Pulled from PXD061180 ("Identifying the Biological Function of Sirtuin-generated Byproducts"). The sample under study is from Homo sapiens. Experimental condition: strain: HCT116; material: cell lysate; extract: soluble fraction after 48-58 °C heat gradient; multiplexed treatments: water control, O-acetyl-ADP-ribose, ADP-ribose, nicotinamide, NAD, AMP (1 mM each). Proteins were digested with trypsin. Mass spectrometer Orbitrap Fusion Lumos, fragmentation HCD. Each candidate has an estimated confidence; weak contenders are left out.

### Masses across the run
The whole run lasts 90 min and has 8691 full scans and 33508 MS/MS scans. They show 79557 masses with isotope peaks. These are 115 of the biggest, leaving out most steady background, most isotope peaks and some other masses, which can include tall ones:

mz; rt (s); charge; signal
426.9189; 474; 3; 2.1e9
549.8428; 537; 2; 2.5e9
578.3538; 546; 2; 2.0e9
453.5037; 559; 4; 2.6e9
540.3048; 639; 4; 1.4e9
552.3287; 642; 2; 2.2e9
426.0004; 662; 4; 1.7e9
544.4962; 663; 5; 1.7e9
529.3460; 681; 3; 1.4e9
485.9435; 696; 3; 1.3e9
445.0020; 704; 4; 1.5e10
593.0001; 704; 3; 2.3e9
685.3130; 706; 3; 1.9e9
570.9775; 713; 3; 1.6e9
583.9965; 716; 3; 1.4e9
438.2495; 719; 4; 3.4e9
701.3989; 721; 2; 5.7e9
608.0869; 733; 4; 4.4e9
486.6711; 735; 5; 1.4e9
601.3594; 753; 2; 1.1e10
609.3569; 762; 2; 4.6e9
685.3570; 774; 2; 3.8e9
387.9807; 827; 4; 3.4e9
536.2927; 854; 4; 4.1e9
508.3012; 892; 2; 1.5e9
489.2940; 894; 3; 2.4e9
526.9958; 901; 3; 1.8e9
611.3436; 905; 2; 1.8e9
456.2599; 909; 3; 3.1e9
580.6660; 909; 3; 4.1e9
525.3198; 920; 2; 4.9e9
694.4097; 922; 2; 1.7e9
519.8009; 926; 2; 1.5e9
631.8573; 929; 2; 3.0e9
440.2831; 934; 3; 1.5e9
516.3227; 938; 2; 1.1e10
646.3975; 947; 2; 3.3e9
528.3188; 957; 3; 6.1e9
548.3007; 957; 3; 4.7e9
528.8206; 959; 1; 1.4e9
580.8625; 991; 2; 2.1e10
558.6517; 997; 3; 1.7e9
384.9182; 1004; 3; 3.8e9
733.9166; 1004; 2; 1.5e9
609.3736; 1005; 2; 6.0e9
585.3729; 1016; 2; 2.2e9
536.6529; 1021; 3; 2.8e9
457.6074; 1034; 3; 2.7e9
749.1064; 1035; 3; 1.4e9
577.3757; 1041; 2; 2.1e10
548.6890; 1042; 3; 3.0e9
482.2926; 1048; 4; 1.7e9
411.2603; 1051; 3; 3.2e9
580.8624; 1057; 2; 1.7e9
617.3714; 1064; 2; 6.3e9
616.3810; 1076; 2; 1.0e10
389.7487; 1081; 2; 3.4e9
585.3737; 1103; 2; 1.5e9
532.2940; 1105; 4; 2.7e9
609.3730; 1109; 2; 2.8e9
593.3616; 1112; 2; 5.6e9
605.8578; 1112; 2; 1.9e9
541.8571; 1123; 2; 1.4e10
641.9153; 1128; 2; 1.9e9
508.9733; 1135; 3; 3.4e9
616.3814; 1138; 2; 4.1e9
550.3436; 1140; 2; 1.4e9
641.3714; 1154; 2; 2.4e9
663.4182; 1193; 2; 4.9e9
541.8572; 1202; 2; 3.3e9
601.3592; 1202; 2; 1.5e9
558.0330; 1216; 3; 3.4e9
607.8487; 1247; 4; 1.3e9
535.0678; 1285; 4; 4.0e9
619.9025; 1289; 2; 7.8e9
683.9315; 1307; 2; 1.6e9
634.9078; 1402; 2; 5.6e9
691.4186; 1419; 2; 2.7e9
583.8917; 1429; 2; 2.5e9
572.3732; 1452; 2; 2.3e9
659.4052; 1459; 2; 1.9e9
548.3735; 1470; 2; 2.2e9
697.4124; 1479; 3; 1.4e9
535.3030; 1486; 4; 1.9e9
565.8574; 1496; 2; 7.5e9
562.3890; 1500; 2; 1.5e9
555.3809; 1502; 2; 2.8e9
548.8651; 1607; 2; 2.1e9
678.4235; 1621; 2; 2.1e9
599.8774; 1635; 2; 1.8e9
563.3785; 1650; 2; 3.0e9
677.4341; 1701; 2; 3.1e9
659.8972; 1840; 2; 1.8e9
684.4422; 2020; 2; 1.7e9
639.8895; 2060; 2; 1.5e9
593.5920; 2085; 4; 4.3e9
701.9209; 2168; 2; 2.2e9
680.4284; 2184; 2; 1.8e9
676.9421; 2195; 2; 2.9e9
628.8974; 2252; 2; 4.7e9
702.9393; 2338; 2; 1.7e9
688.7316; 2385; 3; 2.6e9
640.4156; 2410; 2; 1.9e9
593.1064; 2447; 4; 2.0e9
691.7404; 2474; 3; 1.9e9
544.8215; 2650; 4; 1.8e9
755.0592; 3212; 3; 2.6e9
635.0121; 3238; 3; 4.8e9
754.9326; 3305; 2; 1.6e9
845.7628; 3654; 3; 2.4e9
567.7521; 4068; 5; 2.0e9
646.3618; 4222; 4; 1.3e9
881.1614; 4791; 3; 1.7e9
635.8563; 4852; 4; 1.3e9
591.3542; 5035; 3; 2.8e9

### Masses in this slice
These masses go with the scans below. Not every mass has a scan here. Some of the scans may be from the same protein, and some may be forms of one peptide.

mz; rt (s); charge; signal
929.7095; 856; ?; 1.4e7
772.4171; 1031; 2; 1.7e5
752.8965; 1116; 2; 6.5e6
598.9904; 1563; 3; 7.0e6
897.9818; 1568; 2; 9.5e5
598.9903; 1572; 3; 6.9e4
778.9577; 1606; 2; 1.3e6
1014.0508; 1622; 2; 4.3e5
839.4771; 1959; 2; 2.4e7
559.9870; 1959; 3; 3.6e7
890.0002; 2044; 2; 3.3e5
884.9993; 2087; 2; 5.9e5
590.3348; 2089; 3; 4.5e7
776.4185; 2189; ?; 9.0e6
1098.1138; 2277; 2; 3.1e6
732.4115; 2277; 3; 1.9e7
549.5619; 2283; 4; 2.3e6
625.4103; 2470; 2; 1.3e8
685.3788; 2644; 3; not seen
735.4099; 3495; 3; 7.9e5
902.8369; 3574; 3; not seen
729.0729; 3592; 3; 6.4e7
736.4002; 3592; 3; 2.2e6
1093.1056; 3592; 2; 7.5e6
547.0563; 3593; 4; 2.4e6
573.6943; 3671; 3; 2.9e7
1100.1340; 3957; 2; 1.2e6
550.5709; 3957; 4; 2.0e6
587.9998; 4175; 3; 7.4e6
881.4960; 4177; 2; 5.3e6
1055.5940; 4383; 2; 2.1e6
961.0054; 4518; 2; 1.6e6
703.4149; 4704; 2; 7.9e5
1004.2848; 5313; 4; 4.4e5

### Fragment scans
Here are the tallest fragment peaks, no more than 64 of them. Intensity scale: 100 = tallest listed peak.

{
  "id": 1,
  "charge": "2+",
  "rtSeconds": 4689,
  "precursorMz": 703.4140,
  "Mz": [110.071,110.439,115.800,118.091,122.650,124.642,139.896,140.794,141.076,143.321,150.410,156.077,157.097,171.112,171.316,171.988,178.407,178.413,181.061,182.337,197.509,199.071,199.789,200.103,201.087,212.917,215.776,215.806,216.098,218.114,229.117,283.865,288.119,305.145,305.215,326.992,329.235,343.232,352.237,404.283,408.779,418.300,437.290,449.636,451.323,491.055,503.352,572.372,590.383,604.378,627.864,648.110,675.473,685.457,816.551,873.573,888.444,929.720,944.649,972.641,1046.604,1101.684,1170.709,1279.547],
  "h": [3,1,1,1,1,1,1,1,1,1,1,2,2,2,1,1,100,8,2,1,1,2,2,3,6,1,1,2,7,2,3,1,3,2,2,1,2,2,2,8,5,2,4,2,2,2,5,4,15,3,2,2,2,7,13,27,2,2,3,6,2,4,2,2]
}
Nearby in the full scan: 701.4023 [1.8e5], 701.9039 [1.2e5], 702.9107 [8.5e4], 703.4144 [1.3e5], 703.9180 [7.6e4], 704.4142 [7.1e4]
Sequence: [TMTpro]-VVSILGVESQA - 99%
Source protein: Protein unc-45 homolog A (UNC45A, Q9H3U1)
Assigned peaks:
mz,ion
873.573,b6+
590.383,b3+
816.551,b5+
404.283,b1+
685.457,b4-H2O+
972.641,b7+
201.087,y2-NH3+
503.352,b2+
572.372,b3-H2O+
1101.684,b8+
200.103,y2-H2O+
288.119,y3-NH3+
944.649,a7+
305.215,tag ion
1170.709,b9-H2O+
305.145,y3+
218.114,y2+

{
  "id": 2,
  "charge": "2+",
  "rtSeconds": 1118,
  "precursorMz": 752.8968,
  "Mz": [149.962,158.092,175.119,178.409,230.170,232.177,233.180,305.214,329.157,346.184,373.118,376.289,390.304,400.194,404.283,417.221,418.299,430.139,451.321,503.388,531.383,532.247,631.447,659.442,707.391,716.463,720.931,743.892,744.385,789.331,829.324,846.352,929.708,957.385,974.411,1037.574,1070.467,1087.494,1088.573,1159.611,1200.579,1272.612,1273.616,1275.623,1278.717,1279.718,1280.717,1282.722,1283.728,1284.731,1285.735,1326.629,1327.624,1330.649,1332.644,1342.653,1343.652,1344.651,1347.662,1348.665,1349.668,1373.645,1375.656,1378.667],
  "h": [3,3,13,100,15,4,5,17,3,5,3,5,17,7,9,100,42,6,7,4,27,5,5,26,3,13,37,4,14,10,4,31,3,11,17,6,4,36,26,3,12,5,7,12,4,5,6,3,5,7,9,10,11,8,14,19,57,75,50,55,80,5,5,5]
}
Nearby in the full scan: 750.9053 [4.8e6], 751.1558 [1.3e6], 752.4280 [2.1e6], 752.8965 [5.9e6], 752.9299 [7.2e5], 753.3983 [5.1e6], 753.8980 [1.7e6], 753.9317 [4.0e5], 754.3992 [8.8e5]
Sequence: [TMTpro]-LLQGPC[Carbamidomethyl]DAGNR - 99%
Source protein: Protein unc-45 homolog A (UNC45A, Q9H3U1)
Assigned peaks:
mz,ion
417.221,y4+
418.299,b1+
1087.494,y10+
846.352,y8+
531.383,b2+
659.442,b3+
1088.573,b7+
390.304,a1+
305.214,tag ion
974.411,y9+
744.385,parent-NH3++
716.463,b4+
175.119,y1+
957.385,y9-NH3+
789.331,y7+
400.194,y4-NH3+
430.139,int. GPC[Carbamidomethyl]D
532.247,y5+
631.447,a3+
346.184,y3+
829.324,y8-NH3+
743.892,parent-H2O++
503.388,a2+
1070.467,y10-NH3+
329.157,y3-NH3+
158.092,y1-NH3+
1159.611,b8+
373.118,int. PC[Carbamidomethyl]D

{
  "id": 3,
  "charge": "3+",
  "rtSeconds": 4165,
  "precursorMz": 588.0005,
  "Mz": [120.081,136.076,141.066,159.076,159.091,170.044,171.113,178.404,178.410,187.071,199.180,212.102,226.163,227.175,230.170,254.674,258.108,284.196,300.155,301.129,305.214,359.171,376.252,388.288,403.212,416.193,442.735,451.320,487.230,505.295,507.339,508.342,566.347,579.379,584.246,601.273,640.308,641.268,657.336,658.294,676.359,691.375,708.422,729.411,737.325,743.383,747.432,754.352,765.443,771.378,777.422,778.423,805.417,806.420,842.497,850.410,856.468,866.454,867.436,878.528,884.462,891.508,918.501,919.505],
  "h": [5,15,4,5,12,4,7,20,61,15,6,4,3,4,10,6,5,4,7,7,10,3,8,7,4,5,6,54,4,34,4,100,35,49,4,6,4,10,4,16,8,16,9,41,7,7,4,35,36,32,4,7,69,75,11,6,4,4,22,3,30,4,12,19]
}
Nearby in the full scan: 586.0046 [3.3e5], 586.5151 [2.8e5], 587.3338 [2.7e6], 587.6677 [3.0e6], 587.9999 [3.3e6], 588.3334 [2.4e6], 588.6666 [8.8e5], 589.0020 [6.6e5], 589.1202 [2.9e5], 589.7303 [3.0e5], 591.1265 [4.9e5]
Sequence: NPFGNAGLLLGEAGK[TMTpro] - 99%
Source protein: Very long-chain specific acyl-CoA dehydrogenase, mitochondrial (ACADVL, P49748)
Assigned peaks:
mz,ion
508.342,y2+
451.320,y1+
579.379,y3+
765.443,y5+
754.352,b8-NH3+
771.378,b8+
884.462,b9+
867.436,b9-NH3+
658.294,b7+
187.071,int. GE
641.268,b7-NH3+
305.214,tag ion
708.422,y4+
171.113,int. GL
743.383,a8+
300.155,int. LGE
254.674,y2++
601.273,b6+
199.180,int. LL-CO
159.076,int. GE-CO
120.081,imm. F
258.108,int. GEA
416.193,b4+
212.102,b2+
856.468,a9+
866.454,b9-H2O+
747.432,y5-H2O+
584.246,b6-NH3+
284.196,int. GLL
487.230,int. PFGNA
227.175,int. LL
226.163,y1++
359.171,b3+
878.528,y6+

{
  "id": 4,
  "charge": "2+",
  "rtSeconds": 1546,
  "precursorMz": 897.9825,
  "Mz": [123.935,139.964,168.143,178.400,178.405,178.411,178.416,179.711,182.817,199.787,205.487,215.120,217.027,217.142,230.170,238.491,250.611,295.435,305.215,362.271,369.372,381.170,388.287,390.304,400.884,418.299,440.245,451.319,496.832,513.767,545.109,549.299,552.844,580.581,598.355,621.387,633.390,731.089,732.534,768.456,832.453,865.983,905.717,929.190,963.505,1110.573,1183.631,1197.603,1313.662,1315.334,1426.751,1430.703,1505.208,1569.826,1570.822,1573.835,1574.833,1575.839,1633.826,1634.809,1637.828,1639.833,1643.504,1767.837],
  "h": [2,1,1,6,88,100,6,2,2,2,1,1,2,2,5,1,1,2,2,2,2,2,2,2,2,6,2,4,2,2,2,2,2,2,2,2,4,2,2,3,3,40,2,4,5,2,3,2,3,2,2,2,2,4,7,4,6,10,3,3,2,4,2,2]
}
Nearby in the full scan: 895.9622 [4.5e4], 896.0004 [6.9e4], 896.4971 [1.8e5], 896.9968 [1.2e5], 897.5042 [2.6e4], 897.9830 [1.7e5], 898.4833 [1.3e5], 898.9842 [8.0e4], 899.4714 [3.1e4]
Sequence: [TMTpro]-LGSAGGTDFSM[Oxidation]K[TMTpro] - 90%
Source protein: Protein unc-45 homolog A (UNC45A, Q9H3U1)
Assigned peaks:
mz,ion
865.983,parent-CH4SO++
418.299,b1+
963.505,b8+
451.319,y1+
633.390,b4+
1313.662,y11-CH4SO+
768.456,y4-CH4SO+
832.453,y4+
1110.573,b9+
305.215,tag ion
390.304,a1+
1197.603,b10+
621.387,y3-CH4SO+
598.355,y2+

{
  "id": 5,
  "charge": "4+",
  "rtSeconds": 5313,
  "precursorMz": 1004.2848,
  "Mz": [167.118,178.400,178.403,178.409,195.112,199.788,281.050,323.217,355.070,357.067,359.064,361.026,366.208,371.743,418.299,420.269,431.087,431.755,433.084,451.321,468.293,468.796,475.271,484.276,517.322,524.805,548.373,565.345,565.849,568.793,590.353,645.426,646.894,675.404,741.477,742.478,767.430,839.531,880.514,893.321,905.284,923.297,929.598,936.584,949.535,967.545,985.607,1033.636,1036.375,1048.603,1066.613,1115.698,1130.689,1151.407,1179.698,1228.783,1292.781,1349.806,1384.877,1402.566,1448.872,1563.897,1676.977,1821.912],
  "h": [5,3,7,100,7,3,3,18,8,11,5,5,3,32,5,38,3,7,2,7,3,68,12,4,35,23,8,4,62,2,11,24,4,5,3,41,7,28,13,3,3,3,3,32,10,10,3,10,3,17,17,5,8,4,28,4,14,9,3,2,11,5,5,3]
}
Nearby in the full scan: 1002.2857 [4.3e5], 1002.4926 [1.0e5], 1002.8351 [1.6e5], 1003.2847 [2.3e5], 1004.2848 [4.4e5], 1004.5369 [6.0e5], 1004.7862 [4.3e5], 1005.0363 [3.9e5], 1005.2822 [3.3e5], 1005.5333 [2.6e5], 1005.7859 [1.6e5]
Sequence: [TMTpro]-IM[Oxidation]TTLSVLLGVDLGSM[Oxidation]DEEEEIATPPPPPPPK[TMTpro] - 99%
Source protein: Stress-induced-phosphoprotein 1 (STIP1, P31948)
Assigned peaks:
mz,ion
468.796,y6++
565.849,y8++
742.478,y4+
420.269,y5++
517.322,y7++
936.584,y6+
371.743,y4++
839.531,y5+
1179.698,b8+
645.426,y3+
323.217,y3++
1066.613,b7+
1048.603,b7-H2O+
1292.781,b9+
880.514,b5+
1448.872,b11+
967.545,b6+
1033.636,y7+
949.535,b6-H2O+
1349.806,b10+
1130.689,y8+
548.373,y2+
451.321,y1+
195.112,int. PP
767.430,b4+
1563.897,b12+
418.299,b1+
1115.698,b8-CH4SO+
167.118,int. PP-CO
1676.977,b13+
1228.783,b9-CH4SO+
1384.877,b11-CH4SO+

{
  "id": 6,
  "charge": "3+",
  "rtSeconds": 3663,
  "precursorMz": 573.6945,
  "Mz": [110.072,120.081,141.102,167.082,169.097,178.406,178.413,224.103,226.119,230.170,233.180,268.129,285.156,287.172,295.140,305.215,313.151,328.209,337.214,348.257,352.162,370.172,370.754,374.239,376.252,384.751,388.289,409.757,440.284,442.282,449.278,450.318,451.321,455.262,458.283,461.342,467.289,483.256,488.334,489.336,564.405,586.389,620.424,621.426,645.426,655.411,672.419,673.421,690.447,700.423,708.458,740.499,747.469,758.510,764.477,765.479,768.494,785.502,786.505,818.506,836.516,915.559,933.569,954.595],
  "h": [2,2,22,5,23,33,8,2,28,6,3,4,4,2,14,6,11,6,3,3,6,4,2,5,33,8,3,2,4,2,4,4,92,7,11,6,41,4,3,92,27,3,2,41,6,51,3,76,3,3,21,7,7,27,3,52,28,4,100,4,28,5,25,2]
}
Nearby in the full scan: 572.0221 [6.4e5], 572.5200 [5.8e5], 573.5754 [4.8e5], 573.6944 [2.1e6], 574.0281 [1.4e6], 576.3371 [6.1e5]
Sequence: [TMTpro]-ALPSLPAGSGLK[TMTpro] - 99%
Source protein: Craniofacial development protein 1 (CFDP1, Q9UEE9)
Assigned peaks:
mz,ion
786.505,b5+
451.321,y1+
489.336,b2+
673.421,b4+
765.479,y5+
655.411,b4-H2O+
467.289,y7++
621.426,y3+
376.252,b1+
836.516,y6+
226.119,int. PAG
768.494,b5-H2O+
758.510,a5+
564.405,y2+
933.569,y7+
169.097,int. PA
141.102,int. PA-CO
708.458,y4+
458.283,y7-H2O++
313.151,int. PAGS
747.469,y5-H2O+
305.215,tag ion
645.426,a4+
461.342,a2+
915.559,y7-H2O+
374.239,y5-H2O++
483.256,int. PAGSGL
818.506,y6-H2O+
370.172,int. PAGSG
690.447,y4-H2O+
348.257,a1+
586.389,b3+
672.419,y11++
954.595,b7+
409.757,y6-H2O++

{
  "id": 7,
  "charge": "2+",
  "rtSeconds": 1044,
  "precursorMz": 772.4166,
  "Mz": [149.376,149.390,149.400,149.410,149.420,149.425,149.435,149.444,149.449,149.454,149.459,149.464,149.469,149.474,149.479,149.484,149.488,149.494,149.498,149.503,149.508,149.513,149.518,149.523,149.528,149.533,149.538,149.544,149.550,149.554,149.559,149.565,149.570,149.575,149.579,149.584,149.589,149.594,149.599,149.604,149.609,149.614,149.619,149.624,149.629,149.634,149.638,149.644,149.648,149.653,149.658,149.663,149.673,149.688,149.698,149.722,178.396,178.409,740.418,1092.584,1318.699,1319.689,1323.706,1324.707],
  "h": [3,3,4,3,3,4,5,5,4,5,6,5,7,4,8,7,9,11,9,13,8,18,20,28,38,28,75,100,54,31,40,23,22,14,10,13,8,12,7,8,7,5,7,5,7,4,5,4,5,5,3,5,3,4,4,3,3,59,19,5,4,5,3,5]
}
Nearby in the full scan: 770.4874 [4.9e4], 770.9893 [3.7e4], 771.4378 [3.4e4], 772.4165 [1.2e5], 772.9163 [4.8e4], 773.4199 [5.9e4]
Sequence: [TMTpro]-M[Oxidation]PEMHFK[TMTpro] - 60%
Source protein: Neuroblast differentiation-associated protein AHNAK (AHNAK, Q09666), if the peptide is right
Assigned peaks:
mz,ion
740.418,parent-CH4SO++
1092.584,y6+

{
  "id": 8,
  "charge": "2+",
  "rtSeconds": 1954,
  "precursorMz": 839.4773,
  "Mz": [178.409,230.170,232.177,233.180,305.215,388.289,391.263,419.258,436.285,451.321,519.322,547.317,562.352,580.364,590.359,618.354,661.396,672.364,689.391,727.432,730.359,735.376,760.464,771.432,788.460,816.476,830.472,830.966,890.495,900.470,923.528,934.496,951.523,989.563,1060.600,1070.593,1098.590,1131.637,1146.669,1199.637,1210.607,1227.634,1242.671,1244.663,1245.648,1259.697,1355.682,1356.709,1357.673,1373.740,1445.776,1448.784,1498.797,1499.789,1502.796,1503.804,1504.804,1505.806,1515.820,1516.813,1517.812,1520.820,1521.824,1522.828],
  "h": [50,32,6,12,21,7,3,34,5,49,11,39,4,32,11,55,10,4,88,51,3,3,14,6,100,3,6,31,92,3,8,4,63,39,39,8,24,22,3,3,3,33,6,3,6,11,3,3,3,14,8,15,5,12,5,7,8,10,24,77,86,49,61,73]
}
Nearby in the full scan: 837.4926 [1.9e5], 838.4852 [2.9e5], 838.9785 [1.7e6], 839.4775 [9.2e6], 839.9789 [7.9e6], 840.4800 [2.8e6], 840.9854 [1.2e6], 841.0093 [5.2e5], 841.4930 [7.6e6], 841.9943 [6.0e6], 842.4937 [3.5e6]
Sequence: [TMTpro]-NQAAVYFEK[TMTpro] - 99%
Source protein: Stress-induced-phosphoprotein 1 (STIP1, P31948)
Assigned peaks:
mz,ion
788.460,b5+
890.495,y4+
689.391,b4+
951.523,b6+
618.354,b3+
727.432,y3+
451.321,y1+
1060.600,y6+
989.563,y5+
547.317,b2+
419.258,b1+
1227.634,b8+
580.364,y2+
830.966,parent-NH3++
1098.590,b7+
1131.637,y7+
305.215,tag ion
760.464,a5+
519.322,a2+
1259.697,y8+
590.359,a3+
661.396,a4+
923.528,a6+
1070.593,a7+
830.472,parent-H2O++
771.432,b5-NH3+
1242.671,y8-NH3+
672.364,b4-NH3+
934.496,b6-NH3+
562.352,y2-H2O+
391.263,a1+
1199.637,a8+
1210.607,b8-NH3+

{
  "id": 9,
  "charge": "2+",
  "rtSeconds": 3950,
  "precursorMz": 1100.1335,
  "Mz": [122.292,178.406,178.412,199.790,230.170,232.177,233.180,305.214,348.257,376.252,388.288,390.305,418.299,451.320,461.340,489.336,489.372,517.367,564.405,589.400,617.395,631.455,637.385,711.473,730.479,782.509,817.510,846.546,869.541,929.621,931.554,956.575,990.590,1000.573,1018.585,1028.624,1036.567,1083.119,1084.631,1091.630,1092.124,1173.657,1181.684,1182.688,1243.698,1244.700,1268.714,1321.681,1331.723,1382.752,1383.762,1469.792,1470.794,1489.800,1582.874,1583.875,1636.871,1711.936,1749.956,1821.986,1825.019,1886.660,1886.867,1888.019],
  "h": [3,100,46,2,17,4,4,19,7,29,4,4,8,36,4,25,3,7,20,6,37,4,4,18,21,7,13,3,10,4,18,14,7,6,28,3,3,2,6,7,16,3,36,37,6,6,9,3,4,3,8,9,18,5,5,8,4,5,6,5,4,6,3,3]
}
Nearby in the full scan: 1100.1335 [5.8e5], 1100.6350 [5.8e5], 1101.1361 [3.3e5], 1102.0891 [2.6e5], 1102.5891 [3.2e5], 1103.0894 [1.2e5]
Sequence: [TMTpro]-ALQLSNSPGASSAFLK[TMTpro] - 99%
Source protein: A-kinase anchor protein 13 (AKAP13, Q12802)
Assigned peaks:
mz,ion
617.395,b3+
1182.688,y9+ M+1
451.320,y1+
1181.684,y9+
376.252,b1+
1018.585,b7+
489.336,b2+
730.479,b4+
564.405,y2+
305.214,tag ion
1470.794,b13-H2O+
931.554,b6+
711.473,y3+
1092.124,parent-NH3++ M+1
956.575,y6+
817.510,b5+
869.541,y5+
1268.714,y10+
1469.792,y12+
1583.875,y13+ M+1
1091.630,parent-NH3++
782.509,y4+
348.257,a1+
990.590,a7+
589.400,a3+
1084.631,y8+
1244.700,b10+ M+1
1243.698,b10+
1000.573,b7-H2O+
1582.874,y13+
461.340,a2+
1382.752,y11+

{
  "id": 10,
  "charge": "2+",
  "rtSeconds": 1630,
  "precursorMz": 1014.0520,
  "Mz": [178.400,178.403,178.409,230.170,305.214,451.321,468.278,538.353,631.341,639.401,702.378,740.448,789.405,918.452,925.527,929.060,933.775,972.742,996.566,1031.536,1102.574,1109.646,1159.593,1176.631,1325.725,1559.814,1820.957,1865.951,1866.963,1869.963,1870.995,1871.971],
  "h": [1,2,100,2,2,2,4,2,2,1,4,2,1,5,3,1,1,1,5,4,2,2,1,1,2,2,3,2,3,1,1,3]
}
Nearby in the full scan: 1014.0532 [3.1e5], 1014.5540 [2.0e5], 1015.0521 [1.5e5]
Sequence: [TMTpro]-YYASEIAGQTTSK[TMTpro] - 99%
Source protein: Short/branched chain specific acyl-CoA dehydrogenase, mitochondrial (ACADSB, P45954)
Assigned peaks:
mz,ion
918.452,b5+
996.566,y7+
1031.536,b6+
468.278,b1+
702.378,b3+
925.527,y6+
451.321,y1+
1102.574,b7+
631.341,b2+
538.353,y2+
740.448,y4+
305.214,tag ion
1109.646,y8+
1559.814,y12+
1325.725,y10+
789.405,b4+
639.401,y3+
1159.593,b8+

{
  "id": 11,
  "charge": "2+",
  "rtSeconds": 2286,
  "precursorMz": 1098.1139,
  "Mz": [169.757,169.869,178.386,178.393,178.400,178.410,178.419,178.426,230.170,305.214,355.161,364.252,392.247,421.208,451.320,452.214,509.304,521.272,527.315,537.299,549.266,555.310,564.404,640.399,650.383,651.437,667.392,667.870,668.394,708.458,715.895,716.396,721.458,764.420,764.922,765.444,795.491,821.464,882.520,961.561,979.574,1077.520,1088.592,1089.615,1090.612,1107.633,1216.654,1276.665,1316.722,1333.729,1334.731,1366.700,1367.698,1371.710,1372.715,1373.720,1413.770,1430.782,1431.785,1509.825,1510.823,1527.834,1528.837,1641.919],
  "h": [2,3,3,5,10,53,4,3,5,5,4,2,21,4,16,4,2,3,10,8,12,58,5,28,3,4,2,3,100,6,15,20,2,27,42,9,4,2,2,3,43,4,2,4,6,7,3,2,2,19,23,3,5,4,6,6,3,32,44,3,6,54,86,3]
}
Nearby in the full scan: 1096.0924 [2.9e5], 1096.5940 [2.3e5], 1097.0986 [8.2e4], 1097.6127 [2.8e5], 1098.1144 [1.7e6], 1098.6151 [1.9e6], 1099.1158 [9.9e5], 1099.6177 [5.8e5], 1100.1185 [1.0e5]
Sequence: [TMTpro]-SYLPPPEQPSSGSLK[TMTpro] - 99%
Source protein: RNA-binding protein 26 (RBM26, Q5T8P6)
Assigned peaks:
mz,ion
668.394,b3+
1528.837,y12+ M+1
555.310,b2+
1527.834,y12+
1431.785,y11+ M+1
979.574,y7+
764.922,y12++ M+1
1430.782,y11+
640.399,a3+
764.420,y12++
1334.731,y10+ M+1
392.247,b1+
716.396,y11++ M+1
1333.729,y10+
451.320,y1+
715.895,y11++
549.266,int. PPPEQ
527.315,a2+
765.444,b4+
537.299,b2-H2O+
1107.633,y8+
1090.612,y8-NH3+
708.458,y4+
305.214,tag ion
564.404,y2+
795.491,y5+
452.214,int. PPEQ
355.161,int. PEQ
421.208,int. PPPE
651.437,y3+
1216.654,b8+
1509.825,y12-H2O+
650.383,b3-H2O+
961.561,y7-H2O+
1088.592,b7+
364.252,a1+
882.520,y6+

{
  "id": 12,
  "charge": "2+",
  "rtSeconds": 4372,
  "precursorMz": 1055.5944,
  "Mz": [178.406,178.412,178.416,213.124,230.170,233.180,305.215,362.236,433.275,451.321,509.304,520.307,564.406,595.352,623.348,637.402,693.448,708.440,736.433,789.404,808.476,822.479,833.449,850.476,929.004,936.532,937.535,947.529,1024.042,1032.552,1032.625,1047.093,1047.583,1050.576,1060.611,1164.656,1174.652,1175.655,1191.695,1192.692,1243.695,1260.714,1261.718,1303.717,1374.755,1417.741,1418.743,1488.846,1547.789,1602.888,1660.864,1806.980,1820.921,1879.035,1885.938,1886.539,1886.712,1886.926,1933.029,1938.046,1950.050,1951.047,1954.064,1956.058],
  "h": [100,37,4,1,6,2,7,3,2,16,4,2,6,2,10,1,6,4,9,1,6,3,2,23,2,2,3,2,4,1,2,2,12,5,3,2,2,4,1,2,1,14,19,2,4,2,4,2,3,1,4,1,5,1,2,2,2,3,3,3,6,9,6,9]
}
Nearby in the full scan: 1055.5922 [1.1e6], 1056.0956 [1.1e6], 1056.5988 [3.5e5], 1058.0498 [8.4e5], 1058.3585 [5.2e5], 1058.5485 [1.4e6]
Sequence: [TMTpro]-GFNLNPLNQDELK[TMTpro] - 99%
Source protein: p53 and DNA damage-regulated protein 1 (PDRG1, Q9NUG6)
Assigned peaks:
mz,ion
850.476,b5+
1261.718,y8+ M+1
451.321,y1+
1260.714,y8+
623.348,b3+
736.433,b4+
305.215,tag ion
564.406,y2+
693.448,y3+
808.476,y4+
1050.576,y6+
708.440,a4+
509.304,b2+
1374.755,y9+
362.236,b1+
1060.611,b7+
822.479,a5+
1174.652,b8+
936.532,y5+
595.352,a3+
1417.741,b10+
833.449,b5-NH3+
1032.625,a7+
947.529,b6+
1243.695,y8-NH3+

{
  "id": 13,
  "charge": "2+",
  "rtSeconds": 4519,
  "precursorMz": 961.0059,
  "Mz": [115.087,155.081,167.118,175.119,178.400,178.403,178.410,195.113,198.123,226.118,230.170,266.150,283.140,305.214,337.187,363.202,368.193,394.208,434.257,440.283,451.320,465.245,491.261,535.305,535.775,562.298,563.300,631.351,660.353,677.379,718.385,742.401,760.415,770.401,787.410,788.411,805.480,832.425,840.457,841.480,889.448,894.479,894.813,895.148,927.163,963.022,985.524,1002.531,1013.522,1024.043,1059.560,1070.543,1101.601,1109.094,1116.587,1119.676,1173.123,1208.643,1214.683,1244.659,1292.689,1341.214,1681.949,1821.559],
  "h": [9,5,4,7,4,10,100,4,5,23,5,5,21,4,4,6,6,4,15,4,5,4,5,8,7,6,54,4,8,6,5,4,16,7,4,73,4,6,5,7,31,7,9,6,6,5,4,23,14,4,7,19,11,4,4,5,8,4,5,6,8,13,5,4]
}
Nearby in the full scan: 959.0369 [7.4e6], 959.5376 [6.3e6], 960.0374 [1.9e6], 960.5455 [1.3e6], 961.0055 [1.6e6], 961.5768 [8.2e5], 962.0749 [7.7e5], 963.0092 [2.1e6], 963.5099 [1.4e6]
Sequence: none found

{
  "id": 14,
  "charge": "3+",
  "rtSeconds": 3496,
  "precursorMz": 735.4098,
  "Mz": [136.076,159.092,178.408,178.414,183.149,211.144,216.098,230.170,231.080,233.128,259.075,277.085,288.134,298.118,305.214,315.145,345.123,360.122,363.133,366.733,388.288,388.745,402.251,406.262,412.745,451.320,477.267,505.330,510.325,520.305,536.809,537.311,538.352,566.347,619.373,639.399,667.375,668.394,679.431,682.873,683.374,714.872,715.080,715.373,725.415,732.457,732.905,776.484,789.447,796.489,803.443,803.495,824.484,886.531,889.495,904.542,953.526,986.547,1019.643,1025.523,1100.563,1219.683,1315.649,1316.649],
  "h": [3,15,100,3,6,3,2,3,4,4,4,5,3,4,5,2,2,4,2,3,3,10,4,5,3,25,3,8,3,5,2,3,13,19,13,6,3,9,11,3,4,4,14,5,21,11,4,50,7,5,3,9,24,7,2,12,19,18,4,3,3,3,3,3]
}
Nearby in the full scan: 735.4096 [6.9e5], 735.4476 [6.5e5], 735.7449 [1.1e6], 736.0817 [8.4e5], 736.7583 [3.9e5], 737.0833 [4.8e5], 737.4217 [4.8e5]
Sequence: [TMTpro]-TVYGVEM[Oxidation]TNLPLDK[TMTpro] - 99%
Source protein: Ral GTPase-activating protein subunit alpha-2 (RALGAPA2, Q2PPJ7)
Assigned peaks:
mz,ion
776.484,y4+
451.320,y1+
824.484,b5+
725.415,b4+
953.526,b6+
566.347,y2+
679.431,y3+
388.745,y4++
668.394,b3+
505.330,b2+
796.489,a5+
406.262,b1+
305.214,tag ion
1316.649,b9+ M+1
1100.563,b7+
136.076,imm. Y
1315.649,b9+
363.133,int. M[Oxidation]TN
345.123,int. M[Oxidation]TN-H2O

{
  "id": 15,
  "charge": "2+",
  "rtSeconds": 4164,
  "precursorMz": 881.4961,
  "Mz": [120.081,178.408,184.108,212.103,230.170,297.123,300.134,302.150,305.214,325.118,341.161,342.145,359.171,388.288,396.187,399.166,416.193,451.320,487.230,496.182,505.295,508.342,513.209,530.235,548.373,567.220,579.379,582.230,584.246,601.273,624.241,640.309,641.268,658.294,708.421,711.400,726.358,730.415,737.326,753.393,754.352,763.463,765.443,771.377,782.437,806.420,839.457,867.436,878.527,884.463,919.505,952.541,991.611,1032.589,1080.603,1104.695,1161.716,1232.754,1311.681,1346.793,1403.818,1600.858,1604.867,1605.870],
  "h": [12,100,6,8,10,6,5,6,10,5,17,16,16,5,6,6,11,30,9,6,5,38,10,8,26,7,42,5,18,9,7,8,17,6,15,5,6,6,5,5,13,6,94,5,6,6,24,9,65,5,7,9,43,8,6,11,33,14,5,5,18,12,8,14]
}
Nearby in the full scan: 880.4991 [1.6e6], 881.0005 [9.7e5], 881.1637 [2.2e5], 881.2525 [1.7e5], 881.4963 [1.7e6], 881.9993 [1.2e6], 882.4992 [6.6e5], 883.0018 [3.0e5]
Same neutral mass as scan 3, in a different charge state and at about the same time. The peaks in common include that scan's b8+, b9+, y1+, y2+, y3+, y4+, y5+ and y6+.
Sequence: NPFGNAGLLLGEAGK[TMTpro] - 99%
Source protein: Very long-chain specific acyl-CoA dehydrogenase, mitochondrial (ACADVL, P49748)
Assigned peaks:
mz,ion
765.443,y5+
878.527,y6+
991.611,y7+
579.379,y3+
508.342,y2+
1161.716,y9+
451.320,y1+
1403.818,y12+
584.246,b6-NH3+
641.268,b7-NH3+
341.161,b3-H2O+
342.145,b3-NH3+
359.171,b3+
708.421,y4+
1232.754,y10+
754.352,b8-NH3+
120.081,imm. F
416.193,b4+
1104.695,y8+
513.209,b5-NH3+
305.214,tag ion
487.230,int. PFGNA
601.273,b6+
867.436,b9-NH3+
212.103,b2+
530.235,b5+
399.166,b4-NH3+
184.108,a2+
658.294,b7+
302.150,int. PFG
1346.793,y11+
1311.681,b14+
884.463,b9+
771.377,b8+

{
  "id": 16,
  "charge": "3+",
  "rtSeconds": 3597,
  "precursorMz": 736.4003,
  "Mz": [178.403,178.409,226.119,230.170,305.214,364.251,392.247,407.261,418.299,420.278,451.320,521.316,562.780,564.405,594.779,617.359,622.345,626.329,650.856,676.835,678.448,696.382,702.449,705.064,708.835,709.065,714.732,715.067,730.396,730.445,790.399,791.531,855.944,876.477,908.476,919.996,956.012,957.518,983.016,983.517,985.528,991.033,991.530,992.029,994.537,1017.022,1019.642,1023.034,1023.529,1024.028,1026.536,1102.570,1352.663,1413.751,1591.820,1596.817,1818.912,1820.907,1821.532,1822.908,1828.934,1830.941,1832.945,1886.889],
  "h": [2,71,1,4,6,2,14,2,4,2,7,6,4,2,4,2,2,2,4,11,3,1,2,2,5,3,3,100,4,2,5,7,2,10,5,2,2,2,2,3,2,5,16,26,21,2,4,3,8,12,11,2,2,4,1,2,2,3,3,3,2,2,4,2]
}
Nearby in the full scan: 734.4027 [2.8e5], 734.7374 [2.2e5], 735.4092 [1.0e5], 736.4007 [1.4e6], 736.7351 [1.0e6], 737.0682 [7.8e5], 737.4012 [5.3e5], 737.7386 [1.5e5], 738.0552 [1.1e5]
Sequence: [TMTpro]-SPQISM[Oxidation]SDIDLNLK[TMTpro] + a sodium ion in place of a proton (+21.982 Da) (site open) - 40%
Source protein: Neuroblast differentiation-associated protein AHNAK (AHNAK, Q09666), if the peptide is right
Assigned peaks:
mz,ion
715.067,parent-CH4SO+++
392.247,b1+
876.477,y13-CH4SO++
791.531,y4+
451.320,y1+
305.214,tag ion
521.316,y6++
908.476,y13++
1413.751,y10-CH4SO+
730.396,parent-H2O+++
678.448,y3+
617.359,b3+
1102.570,b8-CH4SO+
730.445,b4+
564.405,y2+
702.449,a4+
1352.663,b10-CH4SO+
364.251,a1+
622.345,y8++

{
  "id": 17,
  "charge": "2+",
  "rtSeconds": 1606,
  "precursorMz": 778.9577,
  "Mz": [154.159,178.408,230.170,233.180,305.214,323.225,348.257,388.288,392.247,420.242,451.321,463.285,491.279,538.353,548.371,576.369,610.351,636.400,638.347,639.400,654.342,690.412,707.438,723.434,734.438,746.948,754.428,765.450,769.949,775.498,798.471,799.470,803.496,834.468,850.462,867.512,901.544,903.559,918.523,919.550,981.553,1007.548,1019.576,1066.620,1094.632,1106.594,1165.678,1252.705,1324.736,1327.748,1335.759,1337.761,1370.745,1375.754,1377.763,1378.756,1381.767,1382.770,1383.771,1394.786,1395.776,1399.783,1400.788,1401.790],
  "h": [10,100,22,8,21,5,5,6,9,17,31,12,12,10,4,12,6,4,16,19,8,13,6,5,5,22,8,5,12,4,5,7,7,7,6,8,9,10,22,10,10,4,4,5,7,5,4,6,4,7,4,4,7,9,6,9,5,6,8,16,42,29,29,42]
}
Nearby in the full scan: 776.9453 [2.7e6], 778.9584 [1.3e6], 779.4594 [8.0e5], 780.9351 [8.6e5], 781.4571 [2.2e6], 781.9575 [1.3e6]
Sequence: [TMTpro]-SALNLDTSK[TMTpro] - 99%
Source protein: Neuroblast differentiation-associated protein AHNAK (AHNAK, Q09666)
Assigned peaks:
mz,ion
451.321,y1+
918.523,b6+
305.214,tag ion
639.400,y3+
690.412,b4+
463.285,b2+
769.949,parent-H2O++
576.369,b3+
491.279,y6++
981.553,y6+
538.353,y2+
392.247,b1+
754.428,y4+
867.512,y5+
1094.632,y7+
803.496,b5+
1106.594,b8+
775.498,a5+
548.371,a3+
1165.678,y8+
1019.576,b7+

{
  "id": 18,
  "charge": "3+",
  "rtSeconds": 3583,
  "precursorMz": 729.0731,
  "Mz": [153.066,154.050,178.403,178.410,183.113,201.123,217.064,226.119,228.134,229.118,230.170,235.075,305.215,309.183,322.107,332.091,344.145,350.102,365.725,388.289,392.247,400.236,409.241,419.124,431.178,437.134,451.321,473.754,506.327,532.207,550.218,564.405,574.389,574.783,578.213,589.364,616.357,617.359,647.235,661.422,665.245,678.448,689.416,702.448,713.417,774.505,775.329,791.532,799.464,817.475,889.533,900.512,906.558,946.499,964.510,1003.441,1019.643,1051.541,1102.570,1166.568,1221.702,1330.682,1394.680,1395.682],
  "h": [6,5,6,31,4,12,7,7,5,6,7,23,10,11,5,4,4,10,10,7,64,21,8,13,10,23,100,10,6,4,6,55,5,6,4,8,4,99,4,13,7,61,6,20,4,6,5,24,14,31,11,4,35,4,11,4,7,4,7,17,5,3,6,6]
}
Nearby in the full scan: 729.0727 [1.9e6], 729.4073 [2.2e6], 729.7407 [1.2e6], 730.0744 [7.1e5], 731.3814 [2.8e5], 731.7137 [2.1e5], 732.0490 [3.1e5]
Sequence: [TMTpro]-SPQISM[Oxidation]SDIDLNLK[TMTpro] - 99%
Source protein: Neuroblast differentiation-associated protein AHNAK (AHNAK, Q09666)
Assigned peaks:
mz,ion
451.321,y1+
617.359,b3+
392.247,b1+
678.448,y3+
564.405,y2+
906.558,y5+
817.475,b5+
791.532,y4+
437.134,int. SM[Oxidation]SD
235.075,int. SM[Oxidation]
1166.568,b8+
799.464,b5-H2O+
661.422,y3-NH3+
201.123,int. IS
889.533,y5-NH3+
964.510,b6+
305.215,tag ion
350.102,int. M[Oxidation]SD
431.178,int. SDID
589.364,a3+
217.064,int. SM[Oxidation]-H2O
1102.570,b8-CH4SO+
226.119,int. PQ
1019.643,y6+
229.118,int. DI
1395.682,b10+ M+1
1394.680,b10+
774.505,y4-NH3+
228.134,int. LN
322.107,int. SM[Oxidation]S
1221.702,y8+
900.512,b6-CH4SO+
332.091,int. M[Oxidation]SD-H2O
344.145,int. DID
946.499,b6-H2O+
1051.541,b7+
713.417,b4-NH3+
183.113,int. IS-H2O
1330.682,b10-CH4SO+

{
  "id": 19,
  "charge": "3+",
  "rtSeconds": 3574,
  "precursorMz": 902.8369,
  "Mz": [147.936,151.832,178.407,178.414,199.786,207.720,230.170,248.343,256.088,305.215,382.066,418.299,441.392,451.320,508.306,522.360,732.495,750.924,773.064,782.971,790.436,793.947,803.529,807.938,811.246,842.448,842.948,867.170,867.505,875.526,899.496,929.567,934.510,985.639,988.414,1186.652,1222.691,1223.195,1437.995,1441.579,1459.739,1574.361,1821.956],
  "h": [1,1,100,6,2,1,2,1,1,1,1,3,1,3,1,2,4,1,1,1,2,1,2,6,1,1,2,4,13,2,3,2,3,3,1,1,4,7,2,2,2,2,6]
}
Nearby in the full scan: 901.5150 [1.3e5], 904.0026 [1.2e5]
Sequence: no peptide assigned

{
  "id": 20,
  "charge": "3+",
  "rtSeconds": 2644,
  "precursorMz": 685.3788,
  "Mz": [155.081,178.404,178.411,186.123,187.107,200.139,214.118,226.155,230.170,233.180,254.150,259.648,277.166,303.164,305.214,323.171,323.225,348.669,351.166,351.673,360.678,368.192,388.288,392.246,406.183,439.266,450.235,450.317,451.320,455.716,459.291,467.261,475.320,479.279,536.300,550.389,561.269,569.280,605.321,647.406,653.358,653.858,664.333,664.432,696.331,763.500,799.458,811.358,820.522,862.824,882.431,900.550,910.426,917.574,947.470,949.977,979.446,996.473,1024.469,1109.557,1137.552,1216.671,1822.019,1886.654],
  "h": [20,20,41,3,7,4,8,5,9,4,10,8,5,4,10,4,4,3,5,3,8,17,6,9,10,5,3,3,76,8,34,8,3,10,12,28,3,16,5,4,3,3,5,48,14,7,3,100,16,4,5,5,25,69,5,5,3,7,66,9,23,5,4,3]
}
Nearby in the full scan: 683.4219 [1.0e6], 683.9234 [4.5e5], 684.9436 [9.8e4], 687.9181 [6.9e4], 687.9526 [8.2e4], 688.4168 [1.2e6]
Sequence: [TMTpro]-SSGC[Carbamidomethyl]DVNLPGVNVK[TMTpro] - 99%
Source protein: Neuroblast differentiation-associated protein AHNAK (AHNAK, Q09666)
Assigned peaks:
mz,ion
811.358,b5+
451.320,y1+
917.574,y6+
1024.469,b7+
664.432,y3+
459.291,y6++
550.389,y2+
910.426,b6+
1137.552,b8+
155.081,int. PG
368.192,int. PGVN
820.522,y5+
696.331,b4+
536.300,b3+
479.279,b2+
305.214,tag ion
254.150,int. PGV
1109.557,a8+
392.246,b1+
467.261,int. PGVNV
214.118,int. VN
763.500,y4+
996.473,a7+
882.431,a6+
900.550,y6-NH3+
647.406,y3-NH3+
186.123,int. VN-CO

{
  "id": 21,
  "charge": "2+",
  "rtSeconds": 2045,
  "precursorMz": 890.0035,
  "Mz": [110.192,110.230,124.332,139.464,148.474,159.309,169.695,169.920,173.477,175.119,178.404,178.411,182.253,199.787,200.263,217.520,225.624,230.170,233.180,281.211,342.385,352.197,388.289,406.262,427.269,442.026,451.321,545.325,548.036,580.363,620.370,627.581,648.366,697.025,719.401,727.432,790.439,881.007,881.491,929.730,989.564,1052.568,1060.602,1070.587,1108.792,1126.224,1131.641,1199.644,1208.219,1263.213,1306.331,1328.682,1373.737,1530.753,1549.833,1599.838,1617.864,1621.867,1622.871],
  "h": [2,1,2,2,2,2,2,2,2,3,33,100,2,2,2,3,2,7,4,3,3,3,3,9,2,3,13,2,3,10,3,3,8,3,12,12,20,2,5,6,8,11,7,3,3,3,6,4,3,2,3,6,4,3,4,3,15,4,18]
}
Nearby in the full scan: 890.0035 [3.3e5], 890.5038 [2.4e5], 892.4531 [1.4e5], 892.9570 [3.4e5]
Compared with scan 8, this peptide measures about 101.05 Da heavier. Shared peaks include that scan's y1+, y2+, y3+, y5+, y6+ and y7+. Moved by the same mass: scan 8's b2+ to 648.366 (b3+ here), b3+ to 719.401 (b4+ here), b4+ to 790.439 (b5+ here), b6+ to 1052.568 (b7+ here), b7+ to 1199.644 (b8+ here).
Sequence: [TMTpro]-TNQAAVYFEK[TMTpro] - 99%
Source protein: Stress-induced-phosphoprotein 1 (STIP1, P31948)
Assigned peaks:
mz,ion
790.439,b5+
451.321,y1+
719.401,b4+
727.432,y3+
1052.568,b7+
580.363,y2+
406.262,b1+
989.564,y5+
648.366,b3+
1060.602,y6+
1131.641,y7+
1328.682,b9+
881.491,parent-NH3++
1199.644,b8+
1373.737,y9+
620.370,a3+

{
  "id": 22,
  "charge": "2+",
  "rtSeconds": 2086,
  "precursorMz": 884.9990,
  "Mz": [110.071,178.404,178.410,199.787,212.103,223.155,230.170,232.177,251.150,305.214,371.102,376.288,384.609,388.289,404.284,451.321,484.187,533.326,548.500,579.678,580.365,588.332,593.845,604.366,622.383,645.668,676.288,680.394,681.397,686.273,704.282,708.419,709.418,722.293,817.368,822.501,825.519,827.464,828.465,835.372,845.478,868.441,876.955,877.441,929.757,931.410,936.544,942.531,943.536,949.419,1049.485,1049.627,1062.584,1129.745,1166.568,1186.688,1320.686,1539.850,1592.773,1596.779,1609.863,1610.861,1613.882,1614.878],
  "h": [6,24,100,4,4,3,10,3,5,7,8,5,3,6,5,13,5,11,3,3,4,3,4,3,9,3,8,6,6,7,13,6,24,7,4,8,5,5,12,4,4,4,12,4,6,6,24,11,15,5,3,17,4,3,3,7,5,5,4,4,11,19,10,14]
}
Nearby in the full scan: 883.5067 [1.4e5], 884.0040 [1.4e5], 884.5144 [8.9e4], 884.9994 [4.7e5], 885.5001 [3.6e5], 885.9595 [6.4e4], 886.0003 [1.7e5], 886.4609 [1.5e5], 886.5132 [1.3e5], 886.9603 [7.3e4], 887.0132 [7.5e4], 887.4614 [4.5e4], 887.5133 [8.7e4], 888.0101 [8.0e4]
Sequence: [TMTpro]-VEFFPHQEK[TMTpro] - 99%
Source protein: RNA-binding protein 26 (RBM26, Q5T8P6)
Assigned peaks:
mz,ion
451.321,y1+
942.531,y5+
533.326,b2+
305.214,tag ion
110.071,imm. H
680.394,b3+
708.419,y3+
827.464,b4+
404.284,b1+
376.288,a1+
845.478,y4+
580.365,y2+

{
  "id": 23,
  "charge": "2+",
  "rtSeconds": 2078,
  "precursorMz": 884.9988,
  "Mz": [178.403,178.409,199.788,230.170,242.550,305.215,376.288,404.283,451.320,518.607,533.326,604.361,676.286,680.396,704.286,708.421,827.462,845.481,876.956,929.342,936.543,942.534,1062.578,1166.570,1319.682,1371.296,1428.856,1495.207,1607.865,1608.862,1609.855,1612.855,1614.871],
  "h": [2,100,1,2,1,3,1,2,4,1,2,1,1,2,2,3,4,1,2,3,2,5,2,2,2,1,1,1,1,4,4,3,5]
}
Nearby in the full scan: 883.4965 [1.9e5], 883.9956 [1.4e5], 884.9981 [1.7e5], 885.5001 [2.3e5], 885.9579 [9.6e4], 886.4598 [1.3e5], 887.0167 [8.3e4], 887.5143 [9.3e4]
Same precursor as scan 22 and at about the same time. The peaks in common include that scan's b1+, b2+, b3+, b4+, y1+, y3+, y4+ and y5+.
Sequence: [TMTpro]-VEFFPHQEK[TMTpro] - 90%
Source protein: RNA-binding protein 26 (RBM26, Q5T8P6)
Assigned peaks:
mz,ion
942.534,y5+
451.320,y1+
827.462,b4+
305.215,tag ion
708.421,y3+
404.283,b1+
533.326,b2+
680.396,b3+
845.481,y4+
376.288,a1+

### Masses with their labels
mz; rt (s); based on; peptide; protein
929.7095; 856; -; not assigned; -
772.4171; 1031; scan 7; [TMTpro]-M[Oxidation]PEMHFK[TMTpro] (uncertain); AHNAK, if the peptide is right
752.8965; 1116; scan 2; [TMTpro]-LLQGPC[Carbamidomethyl]DAGNR; UNC45A
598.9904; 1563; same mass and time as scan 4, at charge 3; [TMTpro]-LGSAGGTDFSM[Oxidation]K[TMTpro]; UNC45A
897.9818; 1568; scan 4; [TMTpro]-LGSAGGTDFSM[Oxidation]K[TMTpro]; UNC45A
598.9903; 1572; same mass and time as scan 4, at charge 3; [TMTpro]-LGSAGGTDFSM[Oxidation]K[TMTpro]; UNC45A
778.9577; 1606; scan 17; [TMTpro]-SALNLDTSK[TMTpro]; AHNAK
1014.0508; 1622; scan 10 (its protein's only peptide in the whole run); [TMTpro]-YYASEIAGQTTSK[TMTpro]; ACADSB (rests on one peptide)
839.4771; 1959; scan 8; [TMTpro]-NQAAVYFEK[TMTpro]; STIP1
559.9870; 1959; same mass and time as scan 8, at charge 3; [TMTpro]-NQAAVYFEK[TMTpro]; STIP1
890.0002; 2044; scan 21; [TMTpro]-TNQAAVYFEK[TMTpro]; STIP1
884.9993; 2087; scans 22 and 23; [TMTpro]-VEFFPHQEK[TMTpro]; RBM26
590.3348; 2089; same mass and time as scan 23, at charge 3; [TMTpro]-VEFFPHQEK[TMTpro]; RBM26
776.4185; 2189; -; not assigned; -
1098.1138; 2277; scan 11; [TMTpro]-SYLPPPEQPSSGSLK[TMTpro]; RBM26
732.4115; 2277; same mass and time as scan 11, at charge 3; [TMTpro]-SYLPPPEQPSSGSLK[TMTpro]; RBM26
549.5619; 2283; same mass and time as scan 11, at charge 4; [TMTpro]-SYLPPPEQPSSGSLK[TMTpro]; RBM26
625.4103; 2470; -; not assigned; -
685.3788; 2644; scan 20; [TMTpro]-SSGC[Carbamidomethyl]DVNLPGVNVK[TMTpro]; AHNAK
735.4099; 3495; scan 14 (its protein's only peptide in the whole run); [TMTpro]-TVYGVEM[Oxidation]TNLPLDK[TMTpro]; RALGAPA2 (rests on one peptide)
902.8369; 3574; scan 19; not assigned; -
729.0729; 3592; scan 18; [TMTpro]-SPQISM[Oxidation]SDIDLNLK[TMTpro]; AHNAK
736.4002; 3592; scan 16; [TMTpro]-SPQISM[Oxidation]SDIDLNLK[TMTpro] with a sodium ion in place of a proton (+21.982 Da) (unlocalised) (only a guess); AHNAK, if the peptide is right
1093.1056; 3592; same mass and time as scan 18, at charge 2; [TMTpro]-SPQISM[Oxidation]SDIDLNLK[TMTpro]; AHNAK
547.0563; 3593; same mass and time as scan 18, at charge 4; [TMTpro]-SPQISM[Oxidation]SDIDLNLK[TMTpro]; AHNAK
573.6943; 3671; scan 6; [TMTpro]-ALPSLPAGSGLK[TMTpro]; CFDP1
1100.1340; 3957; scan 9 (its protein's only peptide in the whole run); [TMTpro]-ALQLSNSPGASSAFLK[TMTpro]; AKAP13 (rests on one peptide)
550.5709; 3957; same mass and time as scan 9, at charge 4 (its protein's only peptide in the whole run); [TMTpro]-ALQLSNSPGASSAFLK[TMTpro]; AKAP13 (rests on one peptide)
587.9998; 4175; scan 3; NPFGNAGLLLGEAGK[TMTpro]; ACADVL
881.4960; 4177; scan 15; NPFGNAGLLLGEAGK[TMTpro]; ACADVL
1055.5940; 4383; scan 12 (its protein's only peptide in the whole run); [TMTpro]-GFNLNPLNQDELK[TMTpro]; PDRG1 (rests on one peptide)
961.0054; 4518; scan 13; not assigned; -
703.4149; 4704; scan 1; [TMTpro]-VVSILGVESQA; UNC45A
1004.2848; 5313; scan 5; [TMTpro]-IM[Oxidation]TTLSVLLGVDLGSM[Oxidation]DEEEEIATPPPPPPPK[TMTpro]; STIP1

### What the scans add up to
- Scans 1, 2 and 4: 3 peptides of Protein unc-45 homolog A (UNC45A, Q9H3U1). These scans cover residues 242-252, 421-431 and 505-516 of its 944 residues.
- Scans 5, 8 and 21: 3 peptides of Stress-induced-phosphoprotein 1 (STIP1, P31948). These scans cover residues 175-206 and 263-272 of its 543 residues.
- Scans 11, 22 and 23: 2 peptides of RNA-binding protein 26 (RBM26, Q5T8P6). These scans cover residues 80-103 of its 1007 residues.
- Scans 17, 18 and 20: 3 peptides of Neuroblast differentiation-associated protein AHNAK (AHNAK, Q09666). These scans cover residues 4516-4529, 5499-5512 and 5604-5612 of its 5890 residues. Scans 7 and 16 may belong here too.